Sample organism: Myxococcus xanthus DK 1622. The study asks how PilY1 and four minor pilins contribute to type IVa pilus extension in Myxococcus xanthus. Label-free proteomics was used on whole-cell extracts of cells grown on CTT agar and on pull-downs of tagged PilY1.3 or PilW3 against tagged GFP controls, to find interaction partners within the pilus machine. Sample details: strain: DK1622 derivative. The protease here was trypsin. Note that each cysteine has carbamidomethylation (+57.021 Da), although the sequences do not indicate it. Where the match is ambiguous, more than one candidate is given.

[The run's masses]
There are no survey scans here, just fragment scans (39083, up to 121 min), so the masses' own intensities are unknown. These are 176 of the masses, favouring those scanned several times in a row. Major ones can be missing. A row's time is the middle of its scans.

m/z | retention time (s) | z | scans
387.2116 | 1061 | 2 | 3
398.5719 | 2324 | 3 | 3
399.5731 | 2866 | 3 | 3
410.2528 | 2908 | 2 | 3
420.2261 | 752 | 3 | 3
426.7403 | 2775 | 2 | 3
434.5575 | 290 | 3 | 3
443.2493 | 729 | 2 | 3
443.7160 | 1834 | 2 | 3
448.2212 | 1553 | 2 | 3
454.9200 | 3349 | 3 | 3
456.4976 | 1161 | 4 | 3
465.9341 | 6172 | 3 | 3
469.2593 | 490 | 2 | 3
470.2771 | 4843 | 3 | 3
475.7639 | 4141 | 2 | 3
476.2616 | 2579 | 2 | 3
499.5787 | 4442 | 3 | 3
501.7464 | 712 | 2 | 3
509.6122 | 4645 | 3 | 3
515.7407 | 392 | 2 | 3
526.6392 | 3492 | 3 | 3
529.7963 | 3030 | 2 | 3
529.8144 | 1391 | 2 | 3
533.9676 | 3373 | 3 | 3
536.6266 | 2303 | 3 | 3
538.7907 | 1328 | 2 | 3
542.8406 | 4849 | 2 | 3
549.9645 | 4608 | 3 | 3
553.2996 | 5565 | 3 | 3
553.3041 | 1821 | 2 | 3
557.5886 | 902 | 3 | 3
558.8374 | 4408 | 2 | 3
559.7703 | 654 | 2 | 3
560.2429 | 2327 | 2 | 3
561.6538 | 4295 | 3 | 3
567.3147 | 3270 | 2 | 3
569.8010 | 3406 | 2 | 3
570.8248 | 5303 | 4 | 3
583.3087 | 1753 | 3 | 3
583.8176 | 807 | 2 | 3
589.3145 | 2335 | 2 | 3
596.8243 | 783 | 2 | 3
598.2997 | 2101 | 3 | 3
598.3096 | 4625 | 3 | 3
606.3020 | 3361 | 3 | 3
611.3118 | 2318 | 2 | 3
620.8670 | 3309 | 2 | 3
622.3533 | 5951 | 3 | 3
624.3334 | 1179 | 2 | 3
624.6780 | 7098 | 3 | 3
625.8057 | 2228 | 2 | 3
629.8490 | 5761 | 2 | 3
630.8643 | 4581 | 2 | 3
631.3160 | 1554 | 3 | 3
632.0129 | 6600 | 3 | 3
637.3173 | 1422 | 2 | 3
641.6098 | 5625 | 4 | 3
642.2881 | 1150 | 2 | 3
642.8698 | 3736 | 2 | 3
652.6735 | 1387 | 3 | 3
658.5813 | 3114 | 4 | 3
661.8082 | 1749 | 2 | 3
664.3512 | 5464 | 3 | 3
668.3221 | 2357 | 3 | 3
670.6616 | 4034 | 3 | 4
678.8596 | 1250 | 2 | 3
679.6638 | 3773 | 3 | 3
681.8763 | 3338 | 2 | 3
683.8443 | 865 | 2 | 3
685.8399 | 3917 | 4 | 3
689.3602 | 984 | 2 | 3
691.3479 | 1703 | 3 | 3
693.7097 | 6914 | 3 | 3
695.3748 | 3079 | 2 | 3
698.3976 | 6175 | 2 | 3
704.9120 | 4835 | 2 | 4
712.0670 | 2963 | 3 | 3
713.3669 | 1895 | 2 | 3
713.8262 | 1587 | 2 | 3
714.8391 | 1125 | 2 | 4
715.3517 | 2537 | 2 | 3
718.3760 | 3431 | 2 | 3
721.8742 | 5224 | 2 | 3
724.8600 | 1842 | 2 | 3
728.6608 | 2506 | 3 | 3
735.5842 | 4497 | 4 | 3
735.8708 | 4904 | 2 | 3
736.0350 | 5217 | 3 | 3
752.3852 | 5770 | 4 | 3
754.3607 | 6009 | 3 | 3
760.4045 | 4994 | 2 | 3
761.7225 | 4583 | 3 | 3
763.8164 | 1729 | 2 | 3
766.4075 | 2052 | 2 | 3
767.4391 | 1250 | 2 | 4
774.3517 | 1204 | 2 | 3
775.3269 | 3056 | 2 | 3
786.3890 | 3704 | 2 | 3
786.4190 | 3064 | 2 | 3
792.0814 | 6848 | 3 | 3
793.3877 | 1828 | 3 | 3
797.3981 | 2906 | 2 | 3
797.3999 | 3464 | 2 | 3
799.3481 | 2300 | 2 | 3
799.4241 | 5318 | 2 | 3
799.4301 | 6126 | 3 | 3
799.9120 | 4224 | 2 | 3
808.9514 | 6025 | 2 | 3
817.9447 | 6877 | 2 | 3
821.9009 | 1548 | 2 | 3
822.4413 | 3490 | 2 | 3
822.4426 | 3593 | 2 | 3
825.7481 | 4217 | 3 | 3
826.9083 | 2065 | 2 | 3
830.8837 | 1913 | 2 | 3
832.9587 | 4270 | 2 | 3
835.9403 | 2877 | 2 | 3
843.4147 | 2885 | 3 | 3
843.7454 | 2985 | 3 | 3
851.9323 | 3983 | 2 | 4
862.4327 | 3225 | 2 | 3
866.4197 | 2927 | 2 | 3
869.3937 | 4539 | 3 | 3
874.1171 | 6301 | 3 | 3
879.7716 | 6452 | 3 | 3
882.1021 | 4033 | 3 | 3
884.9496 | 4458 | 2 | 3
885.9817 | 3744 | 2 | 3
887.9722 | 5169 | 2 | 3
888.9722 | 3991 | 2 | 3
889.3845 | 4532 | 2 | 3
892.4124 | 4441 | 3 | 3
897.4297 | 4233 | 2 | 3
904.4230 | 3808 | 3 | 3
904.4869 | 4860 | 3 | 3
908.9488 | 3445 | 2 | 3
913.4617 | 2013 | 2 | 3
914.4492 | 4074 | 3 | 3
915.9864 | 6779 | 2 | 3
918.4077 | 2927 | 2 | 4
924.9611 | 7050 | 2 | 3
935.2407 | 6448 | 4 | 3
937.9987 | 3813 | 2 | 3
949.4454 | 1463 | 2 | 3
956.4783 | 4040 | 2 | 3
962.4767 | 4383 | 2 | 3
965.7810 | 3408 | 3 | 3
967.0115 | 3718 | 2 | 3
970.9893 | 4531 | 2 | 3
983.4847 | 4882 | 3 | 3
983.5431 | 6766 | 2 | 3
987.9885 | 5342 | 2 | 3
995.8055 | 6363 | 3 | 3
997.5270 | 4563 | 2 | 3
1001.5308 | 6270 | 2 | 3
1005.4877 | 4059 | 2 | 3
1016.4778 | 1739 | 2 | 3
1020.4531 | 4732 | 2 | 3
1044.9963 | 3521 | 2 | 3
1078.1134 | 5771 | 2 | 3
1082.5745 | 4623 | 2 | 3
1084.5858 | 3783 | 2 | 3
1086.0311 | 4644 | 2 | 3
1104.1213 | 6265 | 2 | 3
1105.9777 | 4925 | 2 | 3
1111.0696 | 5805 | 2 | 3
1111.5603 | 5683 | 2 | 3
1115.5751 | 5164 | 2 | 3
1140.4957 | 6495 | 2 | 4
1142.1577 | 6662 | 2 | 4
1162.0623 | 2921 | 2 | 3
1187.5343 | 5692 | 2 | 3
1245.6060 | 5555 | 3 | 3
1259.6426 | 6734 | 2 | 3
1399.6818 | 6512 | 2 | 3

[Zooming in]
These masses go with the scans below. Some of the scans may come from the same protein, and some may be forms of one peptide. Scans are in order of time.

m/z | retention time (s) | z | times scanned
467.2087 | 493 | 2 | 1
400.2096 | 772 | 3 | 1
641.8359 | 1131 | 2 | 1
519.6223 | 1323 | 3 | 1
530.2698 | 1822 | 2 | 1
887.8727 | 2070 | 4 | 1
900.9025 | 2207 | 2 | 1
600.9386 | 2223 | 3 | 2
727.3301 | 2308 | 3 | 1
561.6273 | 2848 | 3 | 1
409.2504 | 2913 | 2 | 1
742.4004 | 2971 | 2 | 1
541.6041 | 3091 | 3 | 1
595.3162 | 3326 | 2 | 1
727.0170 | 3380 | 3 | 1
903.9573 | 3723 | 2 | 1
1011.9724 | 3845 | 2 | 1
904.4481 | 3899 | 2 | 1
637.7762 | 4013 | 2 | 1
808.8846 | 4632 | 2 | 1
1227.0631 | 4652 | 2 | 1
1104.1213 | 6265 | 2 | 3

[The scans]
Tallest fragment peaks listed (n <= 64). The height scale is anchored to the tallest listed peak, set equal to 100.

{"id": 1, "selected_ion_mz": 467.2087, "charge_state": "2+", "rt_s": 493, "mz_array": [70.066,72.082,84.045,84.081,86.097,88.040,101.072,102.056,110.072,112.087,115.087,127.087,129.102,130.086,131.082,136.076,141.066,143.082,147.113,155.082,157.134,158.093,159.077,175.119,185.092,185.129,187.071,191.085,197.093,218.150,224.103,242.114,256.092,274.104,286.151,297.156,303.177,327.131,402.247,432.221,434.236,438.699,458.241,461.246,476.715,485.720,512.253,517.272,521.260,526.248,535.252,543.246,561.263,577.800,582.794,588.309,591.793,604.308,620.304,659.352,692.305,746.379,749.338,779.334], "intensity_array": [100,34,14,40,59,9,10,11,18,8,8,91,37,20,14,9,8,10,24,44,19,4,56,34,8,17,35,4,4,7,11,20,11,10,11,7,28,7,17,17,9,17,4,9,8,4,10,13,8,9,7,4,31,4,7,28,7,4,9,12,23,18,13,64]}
Peak annotations: 70.07 immonium P | 127.09 a2 | 779.33 y6 | 155.08 b2 | 175.12 y1 | 561.26 y4 | 303.18 y2 | 692.31 y5 | 242.11 b3 | 432.22 y3 | 438.70 y7(2+) | 84.05 immonium E-18 | 102.06 immonium E | 224.10 b3-18 | 286.15 y2-17 | 101.07 immonium Q | 112.09 immonium R-17 | 185.09 int(PS) | 158.09 y1-17
Match: GPSMEEQR
Conf.: 99%
Competing matches: n/a

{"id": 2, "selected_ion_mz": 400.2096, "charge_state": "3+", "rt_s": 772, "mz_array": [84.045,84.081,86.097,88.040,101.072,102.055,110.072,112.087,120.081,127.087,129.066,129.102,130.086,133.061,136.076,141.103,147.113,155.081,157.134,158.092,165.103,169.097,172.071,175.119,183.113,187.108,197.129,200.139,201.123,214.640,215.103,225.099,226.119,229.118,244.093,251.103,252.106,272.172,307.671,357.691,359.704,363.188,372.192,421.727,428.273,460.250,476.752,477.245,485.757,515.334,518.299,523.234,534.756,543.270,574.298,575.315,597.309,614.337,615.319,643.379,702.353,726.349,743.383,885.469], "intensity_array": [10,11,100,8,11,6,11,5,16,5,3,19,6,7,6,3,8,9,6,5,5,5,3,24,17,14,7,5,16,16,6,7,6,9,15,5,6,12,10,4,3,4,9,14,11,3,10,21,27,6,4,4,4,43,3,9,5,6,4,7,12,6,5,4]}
Peak annotations: 86.10 immonium L/I | 543.27 y9(2+) | 485.76 y8(2+) | 175.12 y1 | 477.25 y8-17(2+) | 201.12 a2 | 214.64 y3(2+) | 244.09 int(DQ) | 421.73 y7(2+) | 272.17 y2 | 428.27 y3 | 101.07 immonium Q | 476.75 y8-18(2+) | 307.67 y5(2+) | 84.05 immonium E-18 | 229.12 b2 | 372.19 y6(2+) | 88.04 immonium D | 614.34 y5 | 726.35 y6-17 | 102.06 immonium E | 597.31 y5-17 | 158.09 y1-17 | 112.09 immonium R-17 | 743.38 y6 | 363.19 y6-18(2+) | 534.76 y9-17(2+)
Match: LDQVEADRPR
Conf.: 99%
Competing matches: n/a

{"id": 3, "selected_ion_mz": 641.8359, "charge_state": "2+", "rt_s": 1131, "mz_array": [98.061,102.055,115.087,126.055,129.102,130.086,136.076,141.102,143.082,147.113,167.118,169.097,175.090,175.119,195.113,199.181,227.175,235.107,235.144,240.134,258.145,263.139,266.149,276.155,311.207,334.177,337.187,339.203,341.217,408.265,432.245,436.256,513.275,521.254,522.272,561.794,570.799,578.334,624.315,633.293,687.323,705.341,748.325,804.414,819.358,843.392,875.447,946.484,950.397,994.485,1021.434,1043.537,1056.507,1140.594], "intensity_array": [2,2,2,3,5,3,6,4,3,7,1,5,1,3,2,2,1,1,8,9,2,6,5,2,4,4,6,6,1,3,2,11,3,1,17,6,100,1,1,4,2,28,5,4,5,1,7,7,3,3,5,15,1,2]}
Peak annotations: 570.80 y12(2+) | 705.34 y7 | 522.27 y11(2+) | 1043.54 y11 | 436.26 int(PPAAV) | 240.13 b3 | 147.11 y1 | 875.45 y9 | 946.48 y10 | 337.19 b4 | 561.79 y12-18(2+) | 339.20 int(PAAV) | 169.10 int(AP) | 266.15 int(APP) | 129.10 y1-18 | 804.41 y8 | 141.10 int(AP-28) | 130.09 y1-17 | 143.08 b2 | 195.11 int(PP) | 258.15 y2-18 | 115.09 a2 | 276.16 y2 | 102.06 immonium E | 1140.59 y12 | 167.12 int(PP-28) | 521.25 y5 | 578.33 b7
Match: AAPPAAVPSSGTEK
Conf.: 99%
Competing matches: n/a
Further peaks fit a co-eluting peptide: VYAMADGQTGDR, charge 2, m/z 642.29; its peaks: 175.12 y1 | 263.14 b2 | 334.18 b3 | 633.29 y6 | 748.33 y7 | 819.36 y8 | 950.40 y9 | 1021.43 y10

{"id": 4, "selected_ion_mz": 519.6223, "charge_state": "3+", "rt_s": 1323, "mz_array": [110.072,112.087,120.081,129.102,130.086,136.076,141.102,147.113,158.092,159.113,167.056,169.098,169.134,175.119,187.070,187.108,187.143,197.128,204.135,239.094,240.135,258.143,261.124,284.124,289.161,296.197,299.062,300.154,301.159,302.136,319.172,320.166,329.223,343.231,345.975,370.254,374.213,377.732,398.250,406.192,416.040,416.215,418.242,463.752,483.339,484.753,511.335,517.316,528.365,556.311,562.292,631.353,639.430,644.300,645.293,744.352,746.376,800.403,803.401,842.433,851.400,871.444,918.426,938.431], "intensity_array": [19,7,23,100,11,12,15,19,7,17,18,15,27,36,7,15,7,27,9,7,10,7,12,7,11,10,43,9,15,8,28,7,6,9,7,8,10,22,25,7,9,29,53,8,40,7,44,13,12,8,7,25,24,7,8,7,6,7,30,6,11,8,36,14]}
Peak annotations: 418.24 y4 | 511.34 b5 | 483.34 a5 | 175.12 y1 | 918.43 y9 | 803.40 y8 | 319.17 y3 | 631.35 y6 | 398.25 b4 | 639.43 b6 | 377.73 b7(2+) | 301.16 y3-18 | 370.25 a4 | 463.75 b9(2+) | 112.09 immonium R-17 | 158.09 y1-17 | 746.38 y7
Match: RIGAIKN(+0.98)GDNVVGSR
Conf.: 99%
Competing matches: n/a

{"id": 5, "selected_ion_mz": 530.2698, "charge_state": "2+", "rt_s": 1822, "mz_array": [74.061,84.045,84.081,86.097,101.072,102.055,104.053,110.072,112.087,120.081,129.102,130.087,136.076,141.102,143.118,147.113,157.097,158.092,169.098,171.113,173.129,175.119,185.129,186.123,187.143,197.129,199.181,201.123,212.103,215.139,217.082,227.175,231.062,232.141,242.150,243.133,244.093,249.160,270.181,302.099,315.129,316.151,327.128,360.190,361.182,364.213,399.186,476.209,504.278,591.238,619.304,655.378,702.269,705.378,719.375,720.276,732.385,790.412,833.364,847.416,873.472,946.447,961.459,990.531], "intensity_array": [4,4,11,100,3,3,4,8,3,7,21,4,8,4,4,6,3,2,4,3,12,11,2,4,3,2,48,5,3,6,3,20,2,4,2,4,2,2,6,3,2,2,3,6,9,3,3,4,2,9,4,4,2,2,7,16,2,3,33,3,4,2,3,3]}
Peak annotations: 86.10 immonium L/I | 199.18 a2 | 833.36 y7 | 227.18 b2 | 720.28 y6 | 175.12 y1 | 591.24 y5 | 361.18 y3 | 215.14 int(IE-28) | 476.21 y4 | 232.14 y2 | 243.13 int(IE) | 84.05 immonium E-18 | 102.06 immonium E | 302.10 int(DEG) | 112.09 immonium R-17 | 231.06 int(DD) | 946.45 y8 | 158.09 y1-17 | 702.27 y6-18
Match: LIIEDDEGR
Conf.: 99%
Competing matches: n/a

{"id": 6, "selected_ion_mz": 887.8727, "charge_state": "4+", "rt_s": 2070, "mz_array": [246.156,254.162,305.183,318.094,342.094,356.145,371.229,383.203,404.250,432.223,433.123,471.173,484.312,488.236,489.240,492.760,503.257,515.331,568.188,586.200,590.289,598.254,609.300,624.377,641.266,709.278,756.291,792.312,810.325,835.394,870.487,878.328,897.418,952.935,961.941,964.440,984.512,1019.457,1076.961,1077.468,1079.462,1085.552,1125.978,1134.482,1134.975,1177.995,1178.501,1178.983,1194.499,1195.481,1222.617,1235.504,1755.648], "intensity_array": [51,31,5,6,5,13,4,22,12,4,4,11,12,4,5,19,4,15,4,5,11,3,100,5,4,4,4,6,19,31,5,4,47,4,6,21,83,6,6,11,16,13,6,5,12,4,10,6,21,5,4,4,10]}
Peak annotations: 609.30 b5 | 984.51 y10 | 246.16 y2 | 897.42 y17(2+) | 835.39 b7 | 254.16 b2 | 383.20 b3 | 964.44 b8 | 1194.50 b10 | 492.76 y10(2+) | 1079.46 b9 | 1085.55 y11 | 356.15 int(EPE) | 1134.98 y21(2+) isotope | 471.17 int(PEED) | 1077.47 y20(2+) isotope | 590.29 y6 | 1178.50 y22(2+) isotope | 1755.65 b15 | 961.94 y18(2+) | 318.09 int(DDS) | 1125.98 y21-17(2+) | 1076.96 y20(2+) | 1019.46 y19(2+) | 586.20 int(PEEDD) | 1134.48 y21(2+) | 1178.00 y22(2+) | 709.28 int(PEESEH) | 952.94 y18-18(2+) | 641.27 b11(2+) | 878.33 b15(2+) | 1235.50 y23(2+) | 1222.62 y12 | 503.26 y5 | 756.29 b13(2+) | 432.22 y4 | 433.12 int(DDSD)
Match: RPEPEPEEDDSDDDEPEESEHTPPSLSAADAR
Conf.: 99%
Competing matches: n/a

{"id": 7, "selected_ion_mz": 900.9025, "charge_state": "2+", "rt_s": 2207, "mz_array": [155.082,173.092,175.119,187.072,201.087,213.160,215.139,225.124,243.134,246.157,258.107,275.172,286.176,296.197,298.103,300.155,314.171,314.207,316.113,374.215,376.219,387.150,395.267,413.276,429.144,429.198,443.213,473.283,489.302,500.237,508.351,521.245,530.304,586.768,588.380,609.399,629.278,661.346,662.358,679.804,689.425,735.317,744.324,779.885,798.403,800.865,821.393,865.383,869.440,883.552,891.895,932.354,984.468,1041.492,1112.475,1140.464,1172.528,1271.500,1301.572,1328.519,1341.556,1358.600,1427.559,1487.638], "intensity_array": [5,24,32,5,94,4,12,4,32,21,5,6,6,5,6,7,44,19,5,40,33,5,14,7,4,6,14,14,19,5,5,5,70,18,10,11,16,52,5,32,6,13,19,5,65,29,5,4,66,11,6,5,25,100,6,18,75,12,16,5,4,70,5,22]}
Peak annotations: 1041.49 y10 | 201.09 b2 | 1172.53 y11 | 530.30 y5 | 1358.60 y13 | 869.44 y8 | 798.40 y7 | 661.35 y6 | 314.17 b3 | 374.22 y3 | 679.80 y13(2+) | 175.12 y1 | 243.13 int(EL) | 800.87 y15(2+) | 984.47 y9 | 173.09 a2 | 1487.64 y14 | 246.16 y2 | 744.32 y14(2+) | 586.77 y11(2+) | 1140.46 b11 | 1301.57 y12 | 629.28 b6 | 473.28 y4 | 443.21 b4 | 735.32 y14-18(2+) | 1271.50 b12 | 215.14 int(EL-28) | 300.16 int(LEG) | 298.10 int(EGE-18) | 286.18 a3 | 891.90 parent-18(2+) | 429.20 int(ELEG) | 1328.52 b13 | 187.07 int(EG) | 316.11 int(EGE) | 521.25 y10(2+) | 500.24 b5 | 1341.56 y13-17 | 865.38 y16(2+) | 225.12 int(EL-18)
Match: AELEGEMGDAHMGVQAR
Conf.: 80%
Competing matches: AEIEGEMGDAHMGVQAR (15%)

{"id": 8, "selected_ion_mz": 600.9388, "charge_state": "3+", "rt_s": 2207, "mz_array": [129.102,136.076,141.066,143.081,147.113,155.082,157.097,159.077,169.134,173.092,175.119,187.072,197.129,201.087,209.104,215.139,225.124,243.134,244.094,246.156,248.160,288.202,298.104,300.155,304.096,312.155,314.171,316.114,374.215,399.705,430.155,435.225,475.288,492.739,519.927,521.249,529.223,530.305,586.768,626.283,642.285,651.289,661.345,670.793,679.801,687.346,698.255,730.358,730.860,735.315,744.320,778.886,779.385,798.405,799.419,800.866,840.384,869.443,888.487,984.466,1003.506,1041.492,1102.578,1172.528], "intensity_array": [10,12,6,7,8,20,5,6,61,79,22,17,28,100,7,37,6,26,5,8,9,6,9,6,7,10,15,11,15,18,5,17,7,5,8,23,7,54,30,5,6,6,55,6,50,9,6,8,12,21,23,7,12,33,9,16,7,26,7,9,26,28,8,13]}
Peak annotations: 201.09 b2 | 173.09 a2 | 661.35 y6 | 530.31 y5 | 679.80 y13(2+) | 215.14 int(EL-28) | 798.41 y7 | 586.77 y11(2+) | 1041.49 y10 | 243.13 int(EL) | 869.44 y8 | 744.32 y14(2+) | 521.25 y10(2+) | 175.12 y1 | 735.32 y14-18(2+) | 399.71 y7(2+) | 435.23 y8(2+) | 187.07 int(EG) | 800.87 y15(2+) | 314.17 b3 | 374.22 y3 | 1172.53 y11 | 316.11 int(EGE) | 129.10 int(GV-28) | 984.47 y9 | 298.10 int(EGE-18) | 246.16 y2 | 209.10 int(AH) | 304.10 int(MGD) | 642.29 y12-18(2+) | 300.16 int(LEG) | 670.79 y13-18(2+) | 651.29 y12(2+) | 225.12 int(EL-18) | 159.08 int(EG-28) | 157.10 int(GV) | 492.74 y9(2+) | 244.09 int(GDA)
Match: AELEGEMGDAHMGVQAR
Conf.: 80%
Competing matches: AEIEGEMGDAHMGVQAR (15%)

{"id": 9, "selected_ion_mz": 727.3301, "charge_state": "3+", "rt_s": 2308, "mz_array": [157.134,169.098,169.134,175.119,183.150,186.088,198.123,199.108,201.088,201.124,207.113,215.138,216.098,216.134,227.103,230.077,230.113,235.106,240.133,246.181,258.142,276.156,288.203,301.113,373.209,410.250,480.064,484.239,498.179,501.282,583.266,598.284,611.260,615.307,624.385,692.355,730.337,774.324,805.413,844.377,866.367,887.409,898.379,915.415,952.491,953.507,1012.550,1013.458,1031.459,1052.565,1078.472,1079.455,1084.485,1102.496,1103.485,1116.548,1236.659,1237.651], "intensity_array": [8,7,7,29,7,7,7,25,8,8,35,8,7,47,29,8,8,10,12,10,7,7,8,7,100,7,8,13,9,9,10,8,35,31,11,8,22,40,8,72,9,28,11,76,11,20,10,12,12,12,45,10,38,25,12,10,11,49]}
Peak annotations: 373.21 y3 | 915.42 y8 | 844.38 y7 | 1078.47 y9 | 774.32 b6 | 1084.49 b10-18 | 611.26 b5 | 207.11 int(AY-28) | 615.31 y5 | 227.10 int(PE) | 887.41 b7 | 199.11 int(PE-28) | 1102.50 b10 | 730.34 y6 | 484.24 y4-17 | 1013.46 b9-18 | 1031.46 b9 | 235.11 int(AY) | 583.27 a5 | 498.18 b4 | 598.28 y5-17 | 201.09 b2 | 230.08 int(ND) | 258.14 y2-18 | 186.09 int(AN) | 216.10 int(GSA) | 276.16 y2 | 301.11 int(AND)
Match: AECHLYLGSAYANDNQPEK
Conf.: 99%
Competing matches: n/a

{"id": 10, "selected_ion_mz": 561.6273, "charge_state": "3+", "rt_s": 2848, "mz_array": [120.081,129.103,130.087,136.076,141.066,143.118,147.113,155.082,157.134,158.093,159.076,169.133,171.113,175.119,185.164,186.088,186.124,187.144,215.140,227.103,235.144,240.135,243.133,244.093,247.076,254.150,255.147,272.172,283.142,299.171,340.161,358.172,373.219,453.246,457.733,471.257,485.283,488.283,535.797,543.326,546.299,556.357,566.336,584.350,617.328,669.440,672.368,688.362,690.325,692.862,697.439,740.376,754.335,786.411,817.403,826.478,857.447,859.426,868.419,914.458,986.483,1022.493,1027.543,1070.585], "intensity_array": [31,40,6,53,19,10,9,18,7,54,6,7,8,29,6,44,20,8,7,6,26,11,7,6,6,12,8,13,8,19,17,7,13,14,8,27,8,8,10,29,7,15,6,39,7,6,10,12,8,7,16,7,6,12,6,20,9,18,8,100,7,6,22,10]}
Peak annotations: 914.46 y8 | 158.09 a2 | 186.09 b2 | 175.12 y1 | 471.26 y4-17 | 1027.54 y9 | 299.17 b3 | 688.36 y6 | 457.73 y8(2+) | 488.28 y4 | 692.86 y13(2+) | 617.33 y5 | 358.17 int(GDGK) | 817.40 y7
Match: NALGDGKLPEAEEALR
Conf.: 99%
Competing matches: n/a
Further peaks fit a co-eluting peptide: RLGASVLEANEGLTPR, charge 3, m/z 561.65; its peaks: 272.17 y2 | 373.22 y3 | 485.28 b5 | 543.33 y5 | 584.35 b6 | 672.37 y6 | 697.44 b7 | 786.41 y7 | 826.48 b8 | 857.45 y8

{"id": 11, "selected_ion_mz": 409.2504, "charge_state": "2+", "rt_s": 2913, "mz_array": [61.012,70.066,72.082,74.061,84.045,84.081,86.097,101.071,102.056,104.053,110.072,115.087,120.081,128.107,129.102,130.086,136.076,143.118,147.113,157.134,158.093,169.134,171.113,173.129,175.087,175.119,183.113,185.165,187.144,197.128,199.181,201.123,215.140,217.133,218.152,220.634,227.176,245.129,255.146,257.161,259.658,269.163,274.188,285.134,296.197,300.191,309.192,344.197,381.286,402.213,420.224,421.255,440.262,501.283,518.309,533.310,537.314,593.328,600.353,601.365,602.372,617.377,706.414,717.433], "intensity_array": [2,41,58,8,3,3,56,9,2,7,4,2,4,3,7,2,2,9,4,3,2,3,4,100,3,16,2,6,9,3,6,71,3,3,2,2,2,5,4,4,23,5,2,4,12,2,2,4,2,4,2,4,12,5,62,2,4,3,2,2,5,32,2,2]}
Peak annotations: 173.13 a2 | 201.12 b2 | 518.31 y4 | 72.08 immonium V | 70.07 immonium P | 617.38 y5 | 259.66 y4(2+) | 175.12 y1 | 296.20 int(VVP) | 74.06 a1 | 245.13 int(PF) | 501.28 y4-17 | 421.26 y3 | 257.16 y2-17 | 120.08 immonium F | 344.20 int(VPF) | 197.13 int(VP) | 169.13 int(VP-28) | 217.13 int(PF-28) | 274.19 y2 | 300.19 b3 | 158.09 y1-17 | 183.11 b2-18 | 600.35 y5-17 | 309.19 y5(2+)
Match: TVVPFVR
Conf.: 99%
Competing matches: n/a

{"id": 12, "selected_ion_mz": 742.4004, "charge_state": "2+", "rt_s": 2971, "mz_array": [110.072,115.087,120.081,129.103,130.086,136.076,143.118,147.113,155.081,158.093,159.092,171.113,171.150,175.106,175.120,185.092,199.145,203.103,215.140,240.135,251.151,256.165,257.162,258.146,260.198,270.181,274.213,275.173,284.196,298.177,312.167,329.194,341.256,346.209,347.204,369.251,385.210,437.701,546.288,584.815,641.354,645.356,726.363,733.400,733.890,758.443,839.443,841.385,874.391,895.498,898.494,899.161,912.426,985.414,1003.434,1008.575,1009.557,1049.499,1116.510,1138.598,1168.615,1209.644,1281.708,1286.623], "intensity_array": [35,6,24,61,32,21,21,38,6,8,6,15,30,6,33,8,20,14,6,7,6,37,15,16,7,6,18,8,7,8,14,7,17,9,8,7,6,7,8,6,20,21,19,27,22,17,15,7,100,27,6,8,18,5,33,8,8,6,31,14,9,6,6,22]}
Peak annotations: 129.10 y1-18 | 147.11 y1 | 110.07 immonium H | 130.09 y1-17 | 733.40 parent-18(2+) | 895.50 y8 | 733.89 parent-17(2+) | 645.36 y6 | 641.35 y11(2+) | 726.36 b6 | 758.44 y7 | 258.15 y2-17 | 839.44 b7 | 257.16 y2-18 | 203.10 b2 | 1138.60 b10 | 346.21 y3 | 1168.62 y10 | 185.09 b2-18 | 1008.58 y9 | 275.17 y2 | 546.29 y5 | 298.18 b3-18 | 1009.56 b9 | 284.20 int(IVA) | 175.11 a2 | 1209.64 b11 | 584.82 y10(2+) | 1281.71 y11
Match: TTLCLHIVAEAQK
Conf.: 99%
Competing matches: n/a
Further peaks fit a co-eluting peptide: VVGLLEPADEDTAR, charge 2, m/z 742.88; its peaks: 175.12 y1 | 199.15 b2 | 256.17 b3 | 347.20 y3 | 369.25 b4 | 874.39 y8 | 1003.43 y9 | 1286.62 y12

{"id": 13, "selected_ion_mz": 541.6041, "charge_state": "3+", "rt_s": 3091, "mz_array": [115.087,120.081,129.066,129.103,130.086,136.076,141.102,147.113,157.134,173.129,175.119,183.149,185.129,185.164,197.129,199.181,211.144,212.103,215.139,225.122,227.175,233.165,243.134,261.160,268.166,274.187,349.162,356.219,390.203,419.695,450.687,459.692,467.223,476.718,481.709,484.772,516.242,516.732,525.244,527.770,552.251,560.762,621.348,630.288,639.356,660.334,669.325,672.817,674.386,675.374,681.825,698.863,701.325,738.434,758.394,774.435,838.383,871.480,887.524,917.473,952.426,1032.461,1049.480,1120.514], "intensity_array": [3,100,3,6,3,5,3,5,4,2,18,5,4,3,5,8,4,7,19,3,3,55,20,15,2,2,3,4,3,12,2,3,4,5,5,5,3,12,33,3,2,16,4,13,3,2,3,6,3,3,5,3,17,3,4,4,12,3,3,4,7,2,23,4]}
Peak annotations: 120.08 immonium F | 233.17 a2 | 525.24 y8(2+) | 1049.48 y8 | 243.13 int(LE) | 215.14 int(LE-28) | 175.12 y1 | 701.33 y5 | 560.76 y9(2+) | 261.16 b2 | 630.29 y4 | 516.73 y8-17(2+) | 838.38 y6 | 419.70 y6(2+) | 212.10 int(PN) | 952.43 y7 | 672.82 y11-18(2+) | 136.08 immonium Y | 476.72 y7(2+) | 681.83 y11(2+) | 467.22 y3 | 157.13 int(LA-28) | 1120.51 y9 | 185.13 int(LA) | 356.22 int(LEL) | 390.20 b3 | 516.24 y8-18(2+) | 349.16 int(PNH) | 225.12 int(LE-18) | 1032.46 y8-17 | 552.25 y9-17(2+)
Match: FLELAPNHAYYER
Conf.: 99%
Competing matches: n/a

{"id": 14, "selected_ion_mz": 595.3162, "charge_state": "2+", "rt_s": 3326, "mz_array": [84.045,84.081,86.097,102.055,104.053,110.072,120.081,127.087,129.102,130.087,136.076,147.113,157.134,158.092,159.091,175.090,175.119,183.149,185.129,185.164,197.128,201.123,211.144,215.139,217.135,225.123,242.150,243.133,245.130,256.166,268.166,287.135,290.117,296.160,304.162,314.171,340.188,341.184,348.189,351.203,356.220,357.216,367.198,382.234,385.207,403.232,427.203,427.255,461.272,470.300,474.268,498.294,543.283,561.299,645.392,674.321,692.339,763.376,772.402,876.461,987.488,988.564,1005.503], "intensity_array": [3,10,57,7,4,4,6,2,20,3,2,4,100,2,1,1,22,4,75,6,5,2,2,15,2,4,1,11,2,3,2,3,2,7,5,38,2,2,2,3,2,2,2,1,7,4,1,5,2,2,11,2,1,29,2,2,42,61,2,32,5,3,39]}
Peak annotations: 157.13 a2 | 185.13 b2 | 763.38 y7 | 86.10 immonium L/I | 692.34 y6 | 1005.50 y9 | 314.17 b3 | 876.46 y8 | 561.30 y5 | 175.12 y1 | 215.14 int(IE-28) | 243.13 int(IE) | 474.27 y4 | 102.06 immonium E | 296.16 b3-18 | 987.49 y9-18 | 304.16 y2 | 427.26 b4 | 403.23 y3 | 104.05 immonium M | 225.12 int(IE-18) | 287.14 y2-17 | 84.05 immonium E-18 | 498.29 b5 | 290.12 int(AMS) | 158.09 y1-17 | 356.22 int(IEL) | 470.30 a5 | 543.28 y5-18
Match: AIELAMSAVER
Conf.: 99%
Competing matches: n/a

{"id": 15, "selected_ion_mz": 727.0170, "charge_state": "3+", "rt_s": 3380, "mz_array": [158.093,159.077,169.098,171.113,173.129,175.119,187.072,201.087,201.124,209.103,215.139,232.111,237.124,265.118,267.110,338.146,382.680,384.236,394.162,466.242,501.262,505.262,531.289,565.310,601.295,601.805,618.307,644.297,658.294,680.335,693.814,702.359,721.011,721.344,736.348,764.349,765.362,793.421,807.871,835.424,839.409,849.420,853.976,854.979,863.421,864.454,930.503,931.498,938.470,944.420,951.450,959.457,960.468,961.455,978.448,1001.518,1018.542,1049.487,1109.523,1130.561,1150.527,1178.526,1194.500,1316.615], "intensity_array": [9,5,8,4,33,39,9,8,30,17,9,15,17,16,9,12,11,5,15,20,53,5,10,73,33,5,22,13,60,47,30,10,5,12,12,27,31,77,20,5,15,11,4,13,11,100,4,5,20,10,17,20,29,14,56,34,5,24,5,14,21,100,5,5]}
Peak annotations: 1178.53 b11 | 864.45 y8 | 793.42 y7 | 565.31 y5 | 658.29 b12(2+) | 978.45 b9 | 501.26 y9(2+) | 680.34 y6 | 175.12 y1 | 1001.52 y9 | 693.81 b13(2+) | 764.35 b7 | 1049.49 b10 | 1150.53 a11 | 466.24 y4 | 807.87 b15(2+) | 209.10 int(HA) | 1130.56 y10 | 338.15 int(AEH) | 721.34 parent-17(3+) | 863.42 b8 | 382.68 b7(2+) | 158.09 y1-17 | 267.11 int(EH) | 187.07 int(DA) | 201.09 int(AE) | 1316.62 y12 | 159.08 int(DA-28) | 721.01 parent-18(3+) | 384.24 b4 | 835.42 a8 | 171.11 int(GI)
Match: RGGICGYVDAEHALDVGYAR
Conf.: 99%
Competing matches: n/a

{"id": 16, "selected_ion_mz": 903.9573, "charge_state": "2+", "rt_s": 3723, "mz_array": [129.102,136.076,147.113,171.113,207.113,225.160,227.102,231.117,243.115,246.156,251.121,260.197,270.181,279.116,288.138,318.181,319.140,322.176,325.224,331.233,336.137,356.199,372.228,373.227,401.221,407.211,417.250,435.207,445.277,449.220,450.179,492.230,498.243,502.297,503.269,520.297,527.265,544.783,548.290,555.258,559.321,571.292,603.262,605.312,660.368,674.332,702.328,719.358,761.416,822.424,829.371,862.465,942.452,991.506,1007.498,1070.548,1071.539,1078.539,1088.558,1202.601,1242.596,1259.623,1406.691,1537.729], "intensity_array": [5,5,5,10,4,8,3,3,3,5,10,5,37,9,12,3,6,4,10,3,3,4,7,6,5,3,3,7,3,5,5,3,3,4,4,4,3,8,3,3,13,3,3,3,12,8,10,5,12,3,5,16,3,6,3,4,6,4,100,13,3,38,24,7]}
Peak annotations: 1088.56 y11 | 1259.62 y13 | 270.18 b3 | 1406.69 y14 | 862.47 y9 | 559.32 y6 | 1202.60 y12 | 660.37 y7 | 288.14 int(GVM) | 761.42 y8 | 702.33 b7-17 | 171.11 b2 | 251.12 int(MF-28) | 279.12 int(MF) | 544.78 y11(2+) | 435.21 int(GVMF) | 1537.73 y15 | 1071.54 y11-17 | 991.51 y10 | 373.23 a4 | 319.14 int(FGN) | 147.11 y1 | 450.18 int(MFGN) | 401.22 b4 | 129.10 y1-18 | 719.36 b7 | 260.20 y2 | 1070.55 y11-18 | 520.30 a5 | 502.30 y5 | 336.14 int(MFG) | 605.31 b6 | 227.10 int(PE) | 445.28 y4 | 331.23 y3 | 1242.60 y13-17 | 231.12 int(VM) | 548.29 b5
Match: IGVMFGNPETTTGGNALK
Conf.: 99%
Competing matches: n/a
Further peaks fit a co-eluting peptide: AYGGGVFFQEGSNYGVAGQGPAVHDAR, charge 3, m/z 904.42; its peaks: 246.16 y2 | 498.24 y4 | 822.42 y8 | 1007.50 y10 | 1078.54 y11

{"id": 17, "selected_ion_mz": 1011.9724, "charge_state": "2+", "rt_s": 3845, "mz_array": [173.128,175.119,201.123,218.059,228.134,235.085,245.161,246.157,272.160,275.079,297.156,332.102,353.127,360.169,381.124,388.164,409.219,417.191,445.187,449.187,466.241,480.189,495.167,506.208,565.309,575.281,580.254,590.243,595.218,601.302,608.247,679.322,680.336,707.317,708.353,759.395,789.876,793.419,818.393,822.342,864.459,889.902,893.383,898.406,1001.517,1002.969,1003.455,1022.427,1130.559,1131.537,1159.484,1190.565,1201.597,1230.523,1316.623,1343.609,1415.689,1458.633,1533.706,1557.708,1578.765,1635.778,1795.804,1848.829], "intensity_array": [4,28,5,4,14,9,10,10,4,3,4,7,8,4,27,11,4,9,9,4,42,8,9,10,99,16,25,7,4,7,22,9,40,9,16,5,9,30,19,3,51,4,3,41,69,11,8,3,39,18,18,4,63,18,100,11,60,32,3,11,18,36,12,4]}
Against scan 15, the neutral mass is about 156.10 Da lighter. Recurring here: scan 15's y4, y5, y6, y7, y8, y9, y10 and y12. Moved by the same mass: scan 15's b4 to 228.13 (b3 here), b7 to 608.25 (b6 here), b8 to 707.32 (b7 here), b9 to 822.34 (b8 here), b10 to 893.38 (b9 here).
Peak annotations: 1316.62 y12 | 565.31 y5 | 1001.52 y9 | 1201.60 y11 | 1415.69 y13 | 864.46 y8 | 466.24 y4 | 898.41 y16(2+) | 680.34 y6 | 1130.56 y10 | 1635.78 y15 | 1458.63 b14 | 793.42 y7 | 175.12 y1 | 381.12 int(CGY) | 580.25 a6 | 608.25 b6 | 818.39 y15(2+) | 1159.48 b11 | 1230.52 b12 | 1578.77 y14 | 708.35 y13(2+) | 228.13 b3 | 1795.80 y16 | 1343.61 b13 | 1557.71 b15 | 388.16 b4 | 1002.97 parent-18(2+) | 246.16 y2 | 707.32 b7 | 445.19 b5 | 417.19 a5 | 789.88 y14(2+) | 679.32 a7 | 1003.46 parent-17(2+) | 480.19 int(CGYV) | 590.24 b6-18 | 601.30 y11(2+) | 889.90 y16-17(2+) | 409.22 y3 | 218.06 int(CG) | 360.17 a4 | 1848.83 b18 | 822.34 b8 | 893.38 b9 | 1022.43 b10
Match: GGICGYVDAEHALDVGYAR
Conf.: 99%
Competing matches: n/a

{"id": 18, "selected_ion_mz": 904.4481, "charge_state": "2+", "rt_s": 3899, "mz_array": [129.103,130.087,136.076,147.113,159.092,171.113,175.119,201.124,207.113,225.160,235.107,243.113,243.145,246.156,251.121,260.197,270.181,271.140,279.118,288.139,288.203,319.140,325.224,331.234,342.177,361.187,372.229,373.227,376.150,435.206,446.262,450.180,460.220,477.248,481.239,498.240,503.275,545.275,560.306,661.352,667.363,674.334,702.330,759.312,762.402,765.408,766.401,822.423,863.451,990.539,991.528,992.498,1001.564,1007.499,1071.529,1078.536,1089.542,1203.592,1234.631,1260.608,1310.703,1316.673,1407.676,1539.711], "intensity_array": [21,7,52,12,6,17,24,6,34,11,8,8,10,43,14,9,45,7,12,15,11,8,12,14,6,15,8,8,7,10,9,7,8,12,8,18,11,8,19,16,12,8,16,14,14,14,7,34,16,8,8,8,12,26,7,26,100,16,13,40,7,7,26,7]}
Against scan 16, this peptide measures about 0.98 Da heavier. The peaks in common include scan 16's b2, b3, y1, y2 and y3. Shifted by that mass: scan 16's y4 to 446.26, y6 to 560.31, y7 to 661.35, y8 to 762.40, y9 to 863.45.
Peak annotations: 1089.54 y11 | 270.18 b3 | 1260.61 y13 | 1407.68 y14 | 129.10 y1-18 | 560.31 y6 | 171.11 b2 | 863.45 y9 | 661.35 y7 | 702.33 b7-17 | 1203.59 y12 | 288.14 int(GVM) | 331.23 y3 | 762.40 y8 | 147.11 y1 | 435.21 int(GVMF) | 260.20 y2 | 446.26 y4 | 319.14 int(FGN) | 992.50 y10 | 545.28 y11(2+) | 450.18 int(MFGN) | 130.09 y1-17 | 1071.53 y11-18
Match: IGVMFGNPETTTGGN(+0.98)ALK
Conf.: 99%
Competing matches: n/a

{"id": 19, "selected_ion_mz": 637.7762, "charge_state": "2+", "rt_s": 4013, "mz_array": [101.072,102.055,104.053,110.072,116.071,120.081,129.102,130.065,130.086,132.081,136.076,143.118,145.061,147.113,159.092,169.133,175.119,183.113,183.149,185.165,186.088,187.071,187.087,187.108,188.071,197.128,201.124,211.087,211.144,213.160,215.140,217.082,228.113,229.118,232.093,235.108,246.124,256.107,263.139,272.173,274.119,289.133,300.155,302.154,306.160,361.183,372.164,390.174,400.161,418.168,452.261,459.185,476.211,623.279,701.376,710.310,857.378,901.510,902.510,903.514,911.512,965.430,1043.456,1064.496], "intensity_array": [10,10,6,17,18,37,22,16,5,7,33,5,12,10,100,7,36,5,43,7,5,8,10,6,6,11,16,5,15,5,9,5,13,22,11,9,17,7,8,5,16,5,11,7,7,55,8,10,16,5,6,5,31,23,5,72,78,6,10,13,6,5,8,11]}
Peak annotations: 159.09 immonium W | 857.38 y7 | 710.31 y6 | 361.18 y3 | 120.08 immonium F | 175.12 y1 | 476.21 y4 | 623.28 y5 | 246.12 int(SW-28) | 400.16 b4-18 | 274.12 int(SW) | 145.06 b2 | 232.09 b3 | 390.17 a4 | 102.06 immonium E | 235.11 int(FS) | 187.07 int(GE) | 1043.46 y8 | 256.11 int(SW-18) | 418.17 b4 | 459.19 y4-17
Match: SGSWFSFN(+0.98)GER
Conf.: 99%
Competing matches: n/a

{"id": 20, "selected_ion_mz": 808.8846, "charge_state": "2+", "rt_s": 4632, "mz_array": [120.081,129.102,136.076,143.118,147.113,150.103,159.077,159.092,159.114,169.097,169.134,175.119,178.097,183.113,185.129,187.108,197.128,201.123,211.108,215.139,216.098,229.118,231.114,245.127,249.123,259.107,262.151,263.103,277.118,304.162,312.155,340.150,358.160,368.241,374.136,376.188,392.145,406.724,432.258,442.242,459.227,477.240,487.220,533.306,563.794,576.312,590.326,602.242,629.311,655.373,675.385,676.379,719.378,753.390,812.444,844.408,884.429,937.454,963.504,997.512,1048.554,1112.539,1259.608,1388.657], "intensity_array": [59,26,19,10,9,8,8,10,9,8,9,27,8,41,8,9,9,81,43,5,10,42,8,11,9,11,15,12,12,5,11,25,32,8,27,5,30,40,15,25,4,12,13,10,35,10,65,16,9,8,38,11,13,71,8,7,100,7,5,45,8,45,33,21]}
Peak annotations: 884.43 y8 | 201.12 a2 | 753.39 y7 | 590.33 y6 | 120.08 immonium F | 997.51 y9 | 1112.54 y10 | 211.11 b2-18 | 229.12 b2 | 1259.61 y11 | 358.16 b3 | 392.15 int(EFD) | 374.14 int(EFD-18) | 175.12 y1 | 340.15 b3-18 | 1388.66 y12 | 136.08 immonium Y | 602.24 b5-18 | 432.26 y4 | 262.15 y2 | 487.22 b4-18 | 263.10 int(FD) | 277.12 int(EF) | 259.11 int(EF-18) | 245.13 y2-17 | 216.10 int(GTG) | 533.31 y5 | 249.12 int(EF-28) | 159.08 int(GT) | 376.19 int(VEF)
Match: EVEFDIMYGTGISR
Conf.: 99%
Competing matches: n/a

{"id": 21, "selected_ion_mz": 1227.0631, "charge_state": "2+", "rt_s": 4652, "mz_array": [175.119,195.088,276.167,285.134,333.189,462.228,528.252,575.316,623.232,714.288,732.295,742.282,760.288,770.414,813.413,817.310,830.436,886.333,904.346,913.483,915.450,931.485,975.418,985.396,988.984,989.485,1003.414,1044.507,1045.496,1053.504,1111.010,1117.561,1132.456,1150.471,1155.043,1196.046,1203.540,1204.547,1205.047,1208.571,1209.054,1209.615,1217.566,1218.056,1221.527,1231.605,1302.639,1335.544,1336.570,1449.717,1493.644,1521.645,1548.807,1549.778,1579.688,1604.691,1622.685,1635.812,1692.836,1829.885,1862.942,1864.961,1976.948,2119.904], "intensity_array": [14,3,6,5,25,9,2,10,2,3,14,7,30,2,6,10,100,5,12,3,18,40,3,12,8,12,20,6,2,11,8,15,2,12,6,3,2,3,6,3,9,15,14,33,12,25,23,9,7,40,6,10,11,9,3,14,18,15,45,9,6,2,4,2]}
Peak annotations: -
Match: no reliable match

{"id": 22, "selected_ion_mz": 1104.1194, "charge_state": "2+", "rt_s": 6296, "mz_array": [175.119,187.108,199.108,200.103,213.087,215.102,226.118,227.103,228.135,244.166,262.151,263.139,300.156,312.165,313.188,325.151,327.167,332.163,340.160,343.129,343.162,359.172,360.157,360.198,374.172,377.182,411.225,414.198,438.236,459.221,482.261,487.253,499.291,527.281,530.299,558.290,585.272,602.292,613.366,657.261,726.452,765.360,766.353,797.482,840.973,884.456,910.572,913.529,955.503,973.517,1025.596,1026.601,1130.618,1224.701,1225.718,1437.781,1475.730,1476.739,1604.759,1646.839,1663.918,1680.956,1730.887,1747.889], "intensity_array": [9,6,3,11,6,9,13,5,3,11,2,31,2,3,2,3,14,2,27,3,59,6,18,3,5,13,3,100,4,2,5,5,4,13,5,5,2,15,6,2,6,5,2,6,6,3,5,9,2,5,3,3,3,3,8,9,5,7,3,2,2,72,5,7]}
Peak annotations: 414.20 b4 | 1680.96 y18 | 343.16 b3 | 527.28 b5 | 244.17 y2 | 200.10 int(QA) | 215.10 b2 | 1225.72 y13 | 797.48 y9 | 840.97 y18(2+) | 613.37 y7 | 187.11 a2 | 726.45 y8 | 910.57 y10 | 499.29 a5 | 1026.60 y11 isotope | 325.15 b3-18 | 228.14 int(VQ) | 1025.60 y11 | 199.11 int(PT) | 313.19 int(QAI) | 300.16 int(DIA) | 1663.92 y18-17
Match: DVQAIPTGSISLDIALGVGGVPK
Conf.: 99%
Competing matches: n/a

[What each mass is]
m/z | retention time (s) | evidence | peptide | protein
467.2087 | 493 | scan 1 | GPSMEEQR | FHA domain/tetratricopeptide repeat protein (Q1D0U3)
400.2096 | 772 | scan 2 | LDQVEADRPR | FHA domain/tetratricopeptide repeat protein (Q1D0U3)
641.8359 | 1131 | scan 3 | AAPPAAVPSSGTEK | FHA domain/tetratricopeptide repeat protein (Q1D0U3)
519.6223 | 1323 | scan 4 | RIGAIKN(+0.98)GDNVVGSR | recA2
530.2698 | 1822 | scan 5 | LIIEDDEGR | FHA domain/tetratricopeptide repeat protein (Q1D0U3)
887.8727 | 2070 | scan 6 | RPEPEPEEDDSDDDEPEESEHTPPSLSAADAR | FHA domain/tetratricopeptide repeat protein (Q1D0U3)
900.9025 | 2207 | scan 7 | AELEGEMGDAHMGVQAR (I or L uncertain) | recA2 (or a close relative)
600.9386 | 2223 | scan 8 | AELEGEMGDAHMGVQAR (I or L uncertain) | recA2 (or a close relative)
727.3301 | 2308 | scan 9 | AECHLYLGSAYANDNQPEK | FHA domain/tetratricopeptide repeat protein (Q1D0U3)
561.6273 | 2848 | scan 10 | NALGDGKLPEAEEALR | FHA domain/tetratricopeptide repeat protein (Q1D0U3)
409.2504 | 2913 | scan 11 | TVVPFVR | FHA domain/tetratricopeptide repeat protein (Q1D0U3)
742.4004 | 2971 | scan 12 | TTLCLHIVAEAQK | recA2
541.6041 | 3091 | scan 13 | FLELAPNHAYYER | FHA domain/tetratricopeptide repeat protein (Q1D0U3)
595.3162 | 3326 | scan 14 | AIELAMSAVER | recA2
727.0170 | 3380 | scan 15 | RGGICGYVDAEHALDVGYAR | recA2
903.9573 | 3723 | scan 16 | IGVMFGNPETTTGGNALK | recA2 (or a close relative)
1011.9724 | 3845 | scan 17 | GGICGYVDAEHALDVGYAR | recA2
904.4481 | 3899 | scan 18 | IGVMFGNPETTTGGN(+0.98)ALK | recA2 (or a close relative)
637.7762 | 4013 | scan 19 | SGSWFSFN(+0.98)GER | recA2
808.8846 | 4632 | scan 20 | EVEFDIMYGTGISR | recA2
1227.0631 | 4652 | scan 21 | unknown | -
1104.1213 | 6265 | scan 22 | DVQAIPTGSISLDIALGVGGVPK | recA2

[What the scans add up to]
- Scans 1, 2, 3, 5, 6, 9, 10, 11 and 13: 9 peptides of FHA domain/tetratricopeptide repeat protein (MXAN_5591, Q1D0U3). These scans cover residues 4-12, 14-20, 113-144, 153-162, 364-371, 426-441, 467-480, 523-541 and 549-561 of its 574 residues.
- Scans 4, 7, 8, 12, 14, 15, 16, 17, 18, 19, 20 and 22: 10 peptides of Protein RecA 2 (recA2, P48292). These scans cover residues 10-20, 39-61, 76-108, 156-172, 202-219, 230-244, 260-273 and 290-300 of its 358 residues. 2 of the peptides could also come from a close relative.